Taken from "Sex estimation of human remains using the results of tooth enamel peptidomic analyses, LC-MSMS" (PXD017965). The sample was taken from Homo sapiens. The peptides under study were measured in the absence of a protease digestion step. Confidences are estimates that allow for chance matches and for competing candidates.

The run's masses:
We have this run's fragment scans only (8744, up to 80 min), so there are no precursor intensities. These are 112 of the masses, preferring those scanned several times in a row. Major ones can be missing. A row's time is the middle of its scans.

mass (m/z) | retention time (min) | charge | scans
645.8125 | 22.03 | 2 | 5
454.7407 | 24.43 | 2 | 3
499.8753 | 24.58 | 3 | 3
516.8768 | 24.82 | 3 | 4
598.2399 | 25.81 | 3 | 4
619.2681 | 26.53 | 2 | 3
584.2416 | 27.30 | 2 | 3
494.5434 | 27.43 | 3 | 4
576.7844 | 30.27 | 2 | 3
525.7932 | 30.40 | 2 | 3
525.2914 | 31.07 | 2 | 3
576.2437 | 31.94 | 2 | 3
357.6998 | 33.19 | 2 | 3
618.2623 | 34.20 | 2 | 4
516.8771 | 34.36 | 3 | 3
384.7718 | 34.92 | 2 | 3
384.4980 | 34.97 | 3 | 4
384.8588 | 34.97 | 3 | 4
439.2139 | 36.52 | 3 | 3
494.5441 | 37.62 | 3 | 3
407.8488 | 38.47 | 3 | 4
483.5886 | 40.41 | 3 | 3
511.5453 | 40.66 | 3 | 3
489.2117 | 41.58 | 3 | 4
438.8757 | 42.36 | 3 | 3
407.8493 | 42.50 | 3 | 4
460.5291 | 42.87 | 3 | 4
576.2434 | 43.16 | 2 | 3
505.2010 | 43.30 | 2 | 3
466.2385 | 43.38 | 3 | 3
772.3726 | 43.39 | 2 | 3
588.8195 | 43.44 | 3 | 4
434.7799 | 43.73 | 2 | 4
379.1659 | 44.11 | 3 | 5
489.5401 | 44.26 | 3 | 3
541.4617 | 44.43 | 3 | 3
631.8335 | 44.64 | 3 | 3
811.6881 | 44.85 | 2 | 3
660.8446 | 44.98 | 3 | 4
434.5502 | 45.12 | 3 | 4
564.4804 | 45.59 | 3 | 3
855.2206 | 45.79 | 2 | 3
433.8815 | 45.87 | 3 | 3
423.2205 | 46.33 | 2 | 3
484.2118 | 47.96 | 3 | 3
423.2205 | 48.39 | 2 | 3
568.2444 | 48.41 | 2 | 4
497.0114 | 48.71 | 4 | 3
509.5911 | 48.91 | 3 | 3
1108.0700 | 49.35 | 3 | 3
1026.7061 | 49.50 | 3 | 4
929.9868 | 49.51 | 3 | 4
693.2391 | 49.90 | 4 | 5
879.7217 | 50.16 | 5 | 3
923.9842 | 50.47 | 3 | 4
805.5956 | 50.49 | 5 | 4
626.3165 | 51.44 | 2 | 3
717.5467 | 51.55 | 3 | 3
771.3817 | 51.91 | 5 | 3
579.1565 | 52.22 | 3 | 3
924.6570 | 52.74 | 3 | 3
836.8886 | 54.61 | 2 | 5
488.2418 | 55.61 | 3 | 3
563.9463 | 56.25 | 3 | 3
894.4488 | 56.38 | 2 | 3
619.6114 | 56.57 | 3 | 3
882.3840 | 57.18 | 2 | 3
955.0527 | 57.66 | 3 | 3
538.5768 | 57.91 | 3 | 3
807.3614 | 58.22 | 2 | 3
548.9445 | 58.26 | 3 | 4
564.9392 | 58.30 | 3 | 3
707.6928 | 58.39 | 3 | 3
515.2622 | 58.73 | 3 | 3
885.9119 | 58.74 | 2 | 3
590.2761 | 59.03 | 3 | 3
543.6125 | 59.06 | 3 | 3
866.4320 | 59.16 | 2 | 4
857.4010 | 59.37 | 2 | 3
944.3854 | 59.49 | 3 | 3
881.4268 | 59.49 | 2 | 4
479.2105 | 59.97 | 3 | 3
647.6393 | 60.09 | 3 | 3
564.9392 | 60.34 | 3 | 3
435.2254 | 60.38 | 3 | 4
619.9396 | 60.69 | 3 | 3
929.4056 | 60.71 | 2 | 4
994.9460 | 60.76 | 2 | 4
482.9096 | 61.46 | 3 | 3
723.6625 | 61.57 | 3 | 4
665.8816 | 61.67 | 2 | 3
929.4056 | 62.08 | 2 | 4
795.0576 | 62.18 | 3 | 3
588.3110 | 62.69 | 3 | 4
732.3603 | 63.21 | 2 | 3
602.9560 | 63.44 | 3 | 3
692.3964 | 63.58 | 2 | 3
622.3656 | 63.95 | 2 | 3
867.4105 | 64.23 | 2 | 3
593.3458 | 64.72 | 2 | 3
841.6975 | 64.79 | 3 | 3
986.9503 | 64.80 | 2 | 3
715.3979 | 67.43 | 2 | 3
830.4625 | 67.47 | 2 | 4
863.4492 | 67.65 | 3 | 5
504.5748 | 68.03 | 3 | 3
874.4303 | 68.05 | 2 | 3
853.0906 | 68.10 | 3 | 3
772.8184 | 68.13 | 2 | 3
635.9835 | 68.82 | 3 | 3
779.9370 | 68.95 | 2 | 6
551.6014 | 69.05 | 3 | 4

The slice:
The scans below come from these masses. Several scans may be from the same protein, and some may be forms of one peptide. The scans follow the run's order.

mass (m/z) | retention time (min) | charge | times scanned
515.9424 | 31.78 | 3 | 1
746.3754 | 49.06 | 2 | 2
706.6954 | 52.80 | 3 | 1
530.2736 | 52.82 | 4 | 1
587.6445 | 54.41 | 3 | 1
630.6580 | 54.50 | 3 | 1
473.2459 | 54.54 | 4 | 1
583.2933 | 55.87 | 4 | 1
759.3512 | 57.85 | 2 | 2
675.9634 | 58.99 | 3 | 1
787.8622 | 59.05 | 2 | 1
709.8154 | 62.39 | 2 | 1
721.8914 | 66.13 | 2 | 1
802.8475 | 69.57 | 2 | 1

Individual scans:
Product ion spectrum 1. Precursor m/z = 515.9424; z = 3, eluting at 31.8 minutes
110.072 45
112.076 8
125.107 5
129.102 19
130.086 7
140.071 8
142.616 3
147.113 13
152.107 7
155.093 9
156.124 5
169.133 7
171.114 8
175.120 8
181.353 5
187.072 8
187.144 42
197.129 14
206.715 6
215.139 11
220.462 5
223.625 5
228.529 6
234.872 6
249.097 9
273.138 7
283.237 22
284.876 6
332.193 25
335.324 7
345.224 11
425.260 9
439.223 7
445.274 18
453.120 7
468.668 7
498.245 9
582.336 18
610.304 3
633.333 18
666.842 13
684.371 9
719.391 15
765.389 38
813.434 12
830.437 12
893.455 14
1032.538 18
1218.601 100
Possible sequences:
- LTIGEGQQHHLGGAK (very strong)
Source protein: Fibrinogen gamma chain (FGG, P02679)
Fragment matches:
mz,ion
147.113,y1
332.193,y4
445.274,y5
582.336,y6
719.391,y7
1032.538,y10
1218.601,y12
215.139,b2
129.102,y1-H2O
130.086,y1-NH3
197.129,b2-H2O
187.144,a2
171.114,internal IG
187.072,internal GE
110.072,H immonium

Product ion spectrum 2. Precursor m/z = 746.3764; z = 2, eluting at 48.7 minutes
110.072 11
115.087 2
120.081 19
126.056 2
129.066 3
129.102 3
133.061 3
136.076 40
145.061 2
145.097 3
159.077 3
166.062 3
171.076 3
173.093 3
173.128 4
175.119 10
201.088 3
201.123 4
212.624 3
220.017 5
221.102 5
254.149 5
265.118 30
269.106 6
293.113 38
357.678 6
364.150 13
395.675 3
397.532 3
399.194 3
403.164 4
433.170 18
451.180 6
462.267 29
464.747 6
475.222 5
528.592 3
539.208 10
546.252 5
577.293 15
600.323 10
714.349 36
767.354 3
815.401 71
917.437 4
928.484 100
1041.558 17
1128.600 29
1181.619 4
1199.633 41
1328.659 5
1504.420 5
Possible sequences:
- YEASILTHDSSIR (very strong)
Source protein: Fibrinogen gamma chain (FGG, P02679)
Fragment matches:
mz,ion
175.119,y1
462.267,y4
577.293,y5
714.349,y6
357.678,y6++
815.401,y7
928.484,y8
464.747,y8++
1041.558,y9
1128.600,y10
1199.633,y11
600.323,y11++
293.113,b2
364.150,b3
451.180,b4
399.194,y7-H2O++
1181.619,y11-H2O
433.170,b4-H2O
546.252,b5-H2O
265.118,a2
159.077,internal AS
173.093,internal EA-CO
173.128,internal SI-CO
201.088,internal EA
201.123,internal SI
110.072,H immonium
136.076,Y immonium

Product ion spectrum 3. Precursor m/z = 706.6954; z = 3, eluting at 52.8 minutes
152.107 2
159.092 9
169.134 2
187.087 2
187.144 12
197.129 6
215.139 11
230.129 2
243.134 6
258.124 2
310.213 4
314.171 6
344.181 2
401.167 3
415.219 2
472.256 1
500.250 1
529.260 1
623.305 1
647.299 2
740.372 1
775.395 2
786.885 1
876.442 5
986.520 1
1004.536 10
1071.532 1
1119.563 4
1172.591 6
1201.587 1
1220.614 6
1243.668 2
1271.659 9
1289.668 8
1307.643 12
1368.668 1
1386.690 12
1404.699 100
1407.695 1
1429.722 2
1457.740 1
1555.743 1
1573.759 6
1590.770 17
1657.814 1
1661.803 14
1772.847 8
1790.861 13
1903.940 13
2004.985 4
Possible sequences:
- LTLEAWPSTDKTKREEVD (very strong)
Source protein: Amelogenin, X isoform (AMELX, Q99217)
Fragment matches:
mz,ion
647.299,y5
775.395,y6
876.442,y7
1004.536,y8
1119.563,y9
1220.614,y10
1307.643,y11
1404.699,y12
1590.770,y13
1661.803,y14
1790.861,y15
1903.940,y16
2004.985,y17
215.139,b2
986.520,y8-H2O
1386.690,y12-H2O
1573.759,y13-NH3
786.885,y13-H2O++
1772.847,y15-H2O
197.129,b2-H2O
310.213,b3-H2O
187.144,a2
230.129,internal AW-CO
243.134,internal LE
258.124,internal AW
314.171,internal LEA
344.181,internal TLE
401.167,internal PSTD
415.219,internal TLEA
500.250,internal LEAW
529.260,internal PSTDK
159.092,W immonium

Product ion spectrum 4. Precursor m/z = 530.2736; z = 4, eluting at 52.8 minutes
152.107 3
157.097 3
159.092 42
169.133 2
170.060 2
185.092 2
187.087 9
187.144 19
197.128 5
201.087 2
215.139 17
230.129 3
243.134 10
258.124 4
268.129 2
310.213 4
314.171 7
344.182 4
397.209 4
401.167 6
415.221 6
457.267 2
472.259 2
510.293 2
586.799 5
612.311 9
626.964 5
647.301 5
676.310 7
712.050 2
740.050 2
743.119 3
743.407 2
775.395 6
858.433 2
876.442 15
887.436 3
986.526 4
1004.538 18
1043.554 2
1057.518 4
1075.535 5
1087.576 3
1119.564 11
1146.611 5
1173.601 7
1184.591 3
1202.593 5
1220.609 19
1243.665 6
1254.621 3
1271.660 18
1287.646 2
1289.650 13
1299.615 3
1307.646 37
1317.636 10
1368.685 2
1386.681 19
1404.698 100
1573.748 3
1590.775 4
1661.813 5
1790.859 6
Same neutral mass as scan 3, at another charge and at about the same time. Recurring here: that scan's y8, y9, y10, y11, y12, y13, y14 and y15.
Possible sequences:
- LTLEAWPSTDKTKREEVD (very strong)
Source protein: Amelogenin, X isoform (AMELX, Q99217)
Fragment matches:
mz,ion
647.301,y5
775.395,y6
876.442,y7
1004.538,y8
1119.564,y9
1220.609,y10
1307.646,y11
1404.698,y12
1590.775,y13
1661.813,y14
1790.859,y15
215.139,b2
457.267,b4
858.433,y7-H2O
986.526,y8-H2O
1202.593,y10-H2O
1386.681,y12-H2O
1573.748,y13-NH3
197.128,b2-H2O
310.213,b3-H2O
510.293,b5-H2O
187.144,a2
157.097,internal PS-CO
185.092,internal PS
201.087,internal EA
230.129,internal AW-CO
243.134,internal LE
258.124,internal AW
314.171,internal LEA
344.182,internal TLE
401.167,internal PSTD
415.221,internal TLEA
159.092,W immonium

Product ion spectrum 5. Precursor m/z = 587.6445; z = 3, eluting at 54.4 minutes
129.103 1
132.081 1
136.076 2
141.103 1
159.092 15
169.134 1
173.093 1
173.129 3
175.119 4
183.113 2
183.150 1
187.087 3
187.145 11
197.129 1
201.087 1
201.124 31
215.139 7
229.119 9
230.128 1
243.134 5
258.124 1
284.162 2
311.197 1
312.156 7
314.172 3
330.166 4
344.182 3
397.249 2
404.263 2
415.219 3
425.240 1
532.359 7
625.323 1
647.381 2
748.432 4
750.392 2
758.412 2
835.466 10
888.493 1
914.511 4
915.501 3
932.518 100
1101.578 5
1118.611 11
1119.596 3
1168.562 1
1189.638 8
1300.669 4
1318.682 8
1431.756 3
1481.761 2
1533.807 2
Possible sequences:
- DLTLEAWPSTDKTKR (very strong)
Source protein: Amelogenin, X isoform (AMELX, Q99217)
Fragment matches:
mz,ion
175.119,y1
404.263,y3
532.359,y4
647.381,y5
748.432,y6
835.466,y7
932.518,y8
1118.611,y9
1189.638,y10
1318.682,y11
1431.756,y12
229.119,b2
330.166,b3
914.511,y8-H2O
915.501,y8-NH3
1101.578,y9-NH3
1300.669,y11-H2O
312.156,b3-H2O
425.240,b4-H2O
625.323,b6-H2O
201.124,a2
173.093,internal EA-CO
187.145,internal LT-CO
197.129,internal LT-H2O
201.087,internal EA
215.139,internal LT
230.128,internal AW-CO
243.134,internal LE
258.124,internal AW
314.172,internal LEA
344.182,internal TLE
415.219,internal TLEA
159.092,W immonium

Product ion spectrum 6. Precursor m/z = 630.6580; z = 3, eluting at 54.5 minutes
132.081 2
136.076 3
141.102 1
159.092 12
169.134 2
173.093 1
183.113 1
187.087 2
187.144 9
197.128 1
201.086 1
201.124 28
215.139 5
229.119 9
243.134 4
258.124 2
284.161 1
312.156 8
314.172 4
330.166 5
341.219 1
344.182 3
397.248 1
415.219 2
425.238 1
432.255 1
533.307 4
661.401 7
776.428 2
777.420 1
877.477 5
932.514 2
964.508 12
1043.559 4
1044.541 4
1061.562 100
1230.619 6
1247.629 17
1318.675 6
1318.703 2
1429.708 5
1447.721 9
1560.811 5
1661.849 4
Compared with scan 5, this peptide measures about 129.04 Da heavier. Recurring here: scan 5's b2 and b3. Shifted by that mass: scan 5's y3 to 533.307 (y4 here), y4 to 661.401 (y5 here), y5 to 776.428 (y6 here), y6 to 877.477 (y7 here), y7 to 964.508 (y8 here).
Possible sequences:
- DLTLEAWPSTDKTKRE (very strong)
Source protein: Amelogenin, X isoform (AMELX, Q99217)
Fragment matches:
mz,ion
432.255,y3
533.307,y4
661.401,y5
776.428,y6
877.477,y7
964.508,y8
1061.562,y9
1318.675,y11
1447.721,y12
1560.811,y13
1661.849,y14
229.119,b2
330.166,b3
1043.559,y9-H2O
1044.541,y9-NH3
1230.619,y10-NH3
1429.708,y12-H2O
312.156,b3-H2O
425.238,b4-H2O
201.124,a2
173.093,internal EA-CO
187.144,internal LT-CO
197.128,internal LT-H2O
201.086,internal EA
215.139,internal LT
243.134,internal LE
258.124,internal AW
314.172,internal LEA
344.182,internal TLE
415.219,internal TLEA
159.092,W immonium

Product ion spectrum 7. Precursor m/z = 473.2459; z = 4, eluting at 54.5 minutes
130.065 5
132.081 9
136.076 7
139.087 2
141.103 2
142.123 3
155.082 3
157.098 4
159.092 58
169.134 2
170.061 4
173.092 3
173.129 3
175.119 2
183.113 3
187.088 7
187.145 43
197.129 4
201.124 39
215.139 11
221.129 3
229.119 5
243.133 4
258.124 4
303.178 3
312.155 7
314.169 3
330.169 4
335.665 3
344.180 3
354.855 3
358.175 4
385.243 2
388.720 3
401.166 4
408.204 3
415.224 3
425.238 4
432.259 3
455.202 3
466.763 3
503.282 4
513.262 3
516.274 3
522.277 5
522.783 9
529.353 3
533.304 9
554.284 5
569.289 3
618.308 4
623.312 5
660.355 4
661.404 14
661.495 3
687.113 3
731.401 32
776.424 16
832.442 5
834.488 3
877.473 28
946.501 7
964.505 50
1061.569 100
The same neutral mass as scan 6, in a different charge state and at about the same time. The peaks in common include that scan's b3, y3, y4, y5, y6, y7, y8 and y9.
Possible sequences:
- DLTLEAWPSTDKTKRE (very strong)
Source protein: Amelogenin, X isoform (AMELX, Q99217)
Fragment matches:
mz,ion
432.259,y3
533.304,y4
661.404,y5
776.424,y6
388.720,y6++
877.473,y7
964.505,y8
1061.569,y9
229.119,b2
330.169,b3
415.224,y3-NH3
516.274,y4-NH3
946.501,y8-H2O
522.277,y9-H2O++
312.155,b3-H2O
425.238,b4-H2O
554.284,b5-H2O
201.124,a2
187.145,internal LT-CO
197.129,internal LT-H2O
215.139,internal LT
243.133,internal LE
258.124,internal AW
344.180,internal TLE
401.166,internal PSTD
159.092,W immonium

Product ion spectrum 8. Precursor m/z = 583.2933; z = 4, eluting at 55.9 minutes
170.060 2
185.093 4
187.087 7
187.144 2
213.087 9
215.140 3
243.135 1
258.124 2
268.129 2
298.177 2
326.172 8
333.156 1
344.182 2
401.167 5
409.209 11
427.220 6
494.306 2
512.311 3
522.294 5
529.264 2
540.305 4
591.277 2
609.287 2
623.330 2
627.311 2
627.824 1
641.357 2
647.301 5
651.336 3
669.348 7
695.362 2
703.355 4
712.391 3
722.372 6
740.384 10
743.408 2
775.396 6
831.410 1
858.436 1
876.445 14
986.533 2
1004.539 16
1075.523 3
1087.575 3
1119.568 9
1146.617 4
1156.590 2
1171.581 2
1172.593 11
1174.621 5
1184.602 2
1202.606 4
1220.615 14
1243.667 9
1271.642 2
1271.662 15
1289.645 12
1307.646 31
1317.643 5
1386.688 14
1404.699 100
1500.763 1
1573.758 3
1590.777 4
Compared with scan 4, the neutral mass is about 212.08 Da heavier. Recurring here: that scan's y6, y7, y8, y9, y10, y11, y12 and y13. Shifted by that mass: scan 4's b2 to 427.220 (b4 here), b4 to 669.348 (b6 here).
Possible sequences:
- PDLTLEAWPSTDKTKREEVD (very strong)
Source protein: Amelogenin, X isoform (AMELX, Q99217)
Fragment matches:
mz,ion
647.301,y5
775.396,y6
876.445,y7
1004.539,y8
1119.568,y9
1220.615,y10
1307.646,y11
1404.699,y12
1590.777,y13
831.410,y14++
213.087,b2
326.172,b3
427.220,b4
540.305,b5
669.348,b6
740.384,b7
858.436,y7-H2O
986.533,y8-H2O
1202.606,y10-H2O
1289.645,y11-H2O
1386.688,y12-H2O
1573.758,y13-NH3
409.209,b4-H2O
522.294,b5-H2O
651.336,b6-H2O
722.372,b7-H2O
185.093,a2
298.177,a3
512.311,a5
712.391,a7
187.144,internal LT-CO
215.140,internal LT
243.135,internal LE
258.124,internal AW
344.182,internal TLE
401.167,internal PSTD
529.264,internal PSTDK

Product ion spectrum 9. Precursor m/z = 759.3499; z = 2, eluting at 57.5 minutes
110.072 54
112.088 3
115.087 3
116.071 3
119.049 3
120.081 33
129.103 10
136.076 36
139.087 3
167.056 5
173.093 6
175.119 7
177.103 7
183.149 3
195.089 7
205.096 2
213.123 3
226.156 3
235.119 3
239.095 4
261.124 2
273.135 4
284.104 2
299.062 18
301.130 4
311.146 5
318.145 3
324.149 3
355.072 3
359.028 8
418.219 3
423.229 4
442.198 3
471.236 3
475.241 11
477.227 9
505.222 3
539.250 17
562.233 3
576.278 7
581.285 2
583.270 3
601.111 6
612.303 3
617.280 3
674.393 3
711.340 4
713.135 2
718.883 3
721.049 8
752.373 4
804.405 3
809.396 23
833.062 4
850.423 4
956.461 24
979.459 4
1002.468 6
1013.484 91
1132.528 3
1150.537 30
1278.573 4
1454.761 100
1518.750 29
Possible sequences:
- FGYHGFGGRPPYY (very strong)
Source protein: Enamelin (ENAM, Q9NRM1)
Fragment matches:
mz,ion
442.198,y3
539.250,y4
752.373,y6
809.396,y7
956.461,y8
1013.484,y9
1150.537,y10
205.096,b2
505.222,b4
562.233,b5
979.459,b9
177.103,a2
477.227,a4
195.089,internal HG
261.124,internal PY
273.135,internal YH-CO
301.130,internal YH
418.219,internal FGGR
110.072,H immonium
112.088,R-NH3 immonium
120.081,F immonium
136.076,Y immonium

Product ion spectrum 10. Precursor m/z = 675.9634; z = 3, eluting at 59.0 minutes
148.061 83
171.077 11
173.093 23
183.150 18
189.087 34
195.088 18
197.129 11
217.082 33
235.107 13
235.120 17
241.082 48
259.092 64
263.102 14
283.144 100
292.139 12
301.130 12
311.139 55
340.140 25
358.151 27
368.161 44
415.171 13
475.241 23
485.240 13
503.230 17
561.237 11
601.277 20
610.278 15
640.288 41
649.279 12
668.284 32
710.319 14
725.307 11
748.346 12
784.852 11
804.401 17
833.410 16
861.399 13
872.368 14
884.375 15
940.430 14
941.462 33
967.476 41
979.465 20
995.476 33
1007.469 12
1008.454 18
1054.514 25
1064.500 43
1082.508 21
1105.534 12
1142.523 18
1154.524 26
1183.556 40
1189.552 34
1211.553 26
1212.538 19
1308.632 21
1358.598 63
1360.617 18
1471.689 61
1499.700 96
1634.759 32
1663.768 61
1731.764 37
Possible sequences:
- YFGYHGFGGRPPYYSEE (very strong)
Source protein: Enamelin (ENAM, Q9NRM1)
Fragment matches:
mz,ion
148.061,y1
884.375,y7
1154.524,y10
1358.598,y12
748.346,y13++
311.139,b2
368.161,b3
668.284,b5
725.307,b6
872.368,b7
1142.523,b10
1499.700,b13
259.092,y2-H2O
1731.764,b15-H2O
283.144,a2
640.288,a5
1471.689,a13
358.151,internal GYH
415.171,internal GYHG

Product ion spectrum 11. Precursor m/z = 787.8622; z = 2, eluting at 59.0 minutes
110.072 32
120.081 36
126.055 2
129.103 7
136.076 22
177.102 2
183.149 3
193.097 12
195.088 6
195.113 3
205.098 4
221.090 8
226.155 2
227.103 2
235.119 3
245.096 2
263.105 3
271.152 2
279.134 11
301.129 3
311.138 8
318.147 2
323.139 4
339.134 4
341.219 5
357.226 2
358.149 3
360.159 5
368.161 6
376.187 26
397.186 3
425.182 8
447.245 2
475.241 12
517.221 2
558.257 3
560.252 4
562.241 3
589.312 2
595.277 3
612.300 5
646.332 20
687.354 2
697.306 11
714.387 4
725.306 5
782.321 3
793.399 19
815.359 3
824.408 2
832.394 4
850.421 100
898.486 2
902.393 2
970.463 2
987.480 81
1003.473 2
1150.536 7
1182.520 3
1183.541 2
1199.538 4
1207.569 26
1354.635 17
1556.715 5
Possible sequences:
- GYFGYHGFGGRPPY (very strong)
Source protein: Enamelin (ENAM, Q9NRM1)
Fragment matches:
mz,ion
279.134,y2
376.187,y3
589.312,y5
646.332,y6
793.399,y7
850.421,y8
987.480,y9
1150.536,y10
1207.569,y11
1354.635,y12
221.090,b2
368.161,b3
425.182,b4
725.306,b6
782.321,b7
1199.538,b11
970.463,y9-NH3
1182.520,b11-NH3
193.097,a2
397.186,a4
697.306,a6
177.102,internal FG-CO
195.088,internal HG
195.113,internal PP
205.098,internal FG
271.152,internal GGR
301.129,internal YH
311.138,internal YF
358.149,internal GYH
110.072,H immonium
120.081,F immonium
136.076,Y immonium

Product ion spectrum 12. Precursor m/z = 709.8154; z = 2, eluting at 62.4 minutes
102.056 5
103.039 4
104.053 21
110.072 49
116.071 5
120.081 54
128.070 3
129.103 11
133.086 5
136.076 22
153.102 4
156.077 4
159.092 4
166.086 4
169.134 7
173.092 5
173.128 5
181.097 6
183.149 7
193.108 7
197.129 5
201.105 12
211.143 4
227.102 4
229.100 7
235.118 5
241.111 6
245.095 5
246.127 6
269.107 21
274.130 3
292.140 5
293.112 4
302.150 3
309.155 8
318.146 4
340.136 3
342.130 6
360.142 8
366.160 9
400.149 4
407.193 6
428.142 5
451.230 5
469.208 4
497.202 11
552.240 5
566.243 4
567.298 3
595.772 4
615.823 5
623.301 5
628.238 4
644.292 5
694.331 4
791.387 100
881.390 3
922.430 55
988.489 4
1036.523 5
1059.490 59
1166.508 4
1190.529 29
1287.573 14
Possible sequences:
- MPMHMPRMPGFS (very strong)
Source protein: Enamelin (ENAM, Q9NRM1)
Fragment matches:
mz,ion
407.193,y4
694.331,y6
791.387,y7
922.430,y8
1059.490,y9
1190.529,y10
595.772,y10++
1287.573,y11
644.292,y11++
229.100,b2
360.142,b3
497.202,b4
628.238,b5
881.390,b7
1166.508,b10
342.130,b3-H2O
201.105,a2
469.208,a4
241.111,internal MH-CO
269.107,internal MH
302.150,internal PGF
366.160,internal PMH
400.149,internal MHM
104.053,M immonium
110.072,H immonium
120.081,F immonium

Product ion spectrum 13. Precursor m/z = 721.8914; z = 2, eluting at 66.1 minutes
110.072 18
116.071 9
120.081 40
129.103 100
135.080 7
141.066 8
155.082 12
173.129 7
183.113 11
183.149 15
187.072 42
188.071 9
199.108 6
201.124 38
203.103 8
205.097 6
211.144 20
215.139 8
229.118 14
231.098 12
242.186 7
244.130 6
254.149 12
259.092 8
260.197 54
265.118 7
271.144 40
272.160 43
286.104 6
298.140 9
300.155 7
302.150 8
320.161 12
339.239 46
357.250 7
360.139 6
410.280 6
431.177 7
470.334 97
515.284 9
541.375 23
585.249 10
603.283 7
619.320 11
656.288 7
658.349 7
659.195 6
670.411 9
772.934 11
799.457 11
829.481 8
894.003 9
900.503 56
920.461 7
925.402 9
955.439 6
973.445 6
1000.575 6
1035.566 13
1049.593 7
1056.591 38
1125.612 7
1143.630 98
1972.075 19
Possible sequences:
- ADLSGVTEEAPLKL (very strong)
Source protein: Alpha-1-antitrypsin (SERPINA1, P01009)
Fragment matches:
mz,ion
260.197,y2
470.334,y4
541.375,y5
670.411,y6
799.457,y7
900.503,y8
1056.591,y10
1143.630,y11
187.072,b2
300.155,b3
973.445,b10
242.186,y2-H2O
1125.612,y11-H2O
955.439,b10-H2O
272.160,a3
173.129,internal LS-CO
183.113,internal LS-H2O
183.149,internal PL-CO
201.124,internal LS
203.103,internal TE-CO
211.144,internal PL
229.118,internal DL
231.098,internal TE
244.130,internal SGV
259.092,internal EE
298.140,internal EAP
339.239,internal PLK
360.139,internal TEE
431.177,internal TEEA

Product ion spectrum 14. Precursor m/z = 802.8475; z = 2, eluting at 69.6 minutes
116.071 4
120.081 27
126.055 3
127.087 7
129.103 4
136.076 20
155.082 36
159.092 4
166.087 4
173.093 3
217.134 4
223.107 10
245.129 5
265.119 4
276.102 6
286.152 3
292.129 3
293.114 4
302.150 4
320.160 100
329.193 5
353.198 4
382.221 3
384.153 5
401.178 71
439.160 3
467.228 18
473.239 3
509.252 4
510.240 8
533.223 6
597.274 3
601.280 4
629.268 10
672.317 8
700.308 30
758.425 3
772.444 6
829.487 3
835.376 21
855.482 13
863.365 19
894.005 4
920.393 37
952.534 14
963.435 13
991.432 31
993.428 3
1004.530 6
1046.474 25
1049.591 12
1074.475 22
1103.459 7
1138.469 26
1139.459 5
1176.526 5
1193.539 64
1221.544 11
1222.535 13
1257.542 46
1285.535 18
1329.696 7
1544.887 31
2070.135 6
Possible sequences:
- REDPMAYGAM[Oxidation]FPGF (very strong)
Source protein: Ameloblastin (AMBN, Q9NP70)
Fragment matches:
mz,ion
166.087,y1
223.107,y2
320.160,y3
467.228,y4
286.152,b2
401.178,b3
629.268,b5
700.308,b6
863.365,b7
920.393,b8
991.432,b9
1138.469,b10
1285.535,b11
302.150,y3-H2O
384.153,b3-NH3
1074.475,b10-CH4SO
1221.544,b11-CH4SO
601.280,a5
672.317,a6
835.376,a7
963.435,a9
1257.542,a11
127.087,internal PG-CO
155.082,internal PG
217.134,internal FP-CO
245.129,internal FP
276.102,internal GAM[Oxidation]
292.129,internal AYG
120.081,F immonium
136.076,Y immonium

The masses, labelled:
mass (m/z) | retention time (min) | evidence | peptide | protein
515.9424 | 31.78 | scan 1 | LTIGEGQQHHLGGAK | FGG
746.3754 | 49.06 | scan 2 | YEASILTHDSSIR | FGG
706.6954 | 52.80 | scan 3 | LTLEAWPSTDKTKREEVD | AMELX
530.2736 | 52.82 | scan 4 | LTLEAWPSTDKTKREEVD | AMELX
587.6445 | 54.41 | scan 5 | DLTLEAWPSTDKTKR | AMELX
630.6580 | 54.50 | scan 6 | DLTLEAWPSTDKTKRE | AMELX
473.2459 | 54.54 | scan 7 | DLTLEAWPSTDKTKRE | AMELX
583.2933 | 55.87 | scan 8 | PDLTLEAWPSTDKTKREEVD | AMELX
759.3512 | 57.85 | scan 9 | FGYHGFGGRPPYY | ENAM
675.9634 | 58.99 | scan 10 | YFGYHGFGGRPPYYSEE | ENAM
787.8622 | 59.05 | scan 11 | GYFGYHGFGGRPPY | ENAM
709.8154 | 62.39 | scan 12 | MPMHMPRMPGFS | ENAM
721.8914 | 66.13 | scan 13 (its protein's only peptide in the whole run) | ADLSGVTEEAPLKL | SERPINA1 (rests on one peptide)
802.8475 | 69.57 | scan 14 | REDPMAYGAM[Oxidation]FPGF | AMBN

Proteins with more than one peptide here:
- Scans 1 and 2: 2 peptides of Fibrinogen gamma chain (FGG, P02679). These scans cover residues 122-134 and 418-432 of its 453 residues.
- Scans 3, 4, 5, 6, 7 and 8: 4 peptides of Amelogenin, X isoform (AMELX, Q99217). These scans cover residues 172-191 of its 191 residues.
- Scans 9, 10, 11 and 12: 4 peptides of Enamelin (ENAM, Q9NRM1). These scans cover residues 40-51 and 201-218 of its 1142 residues.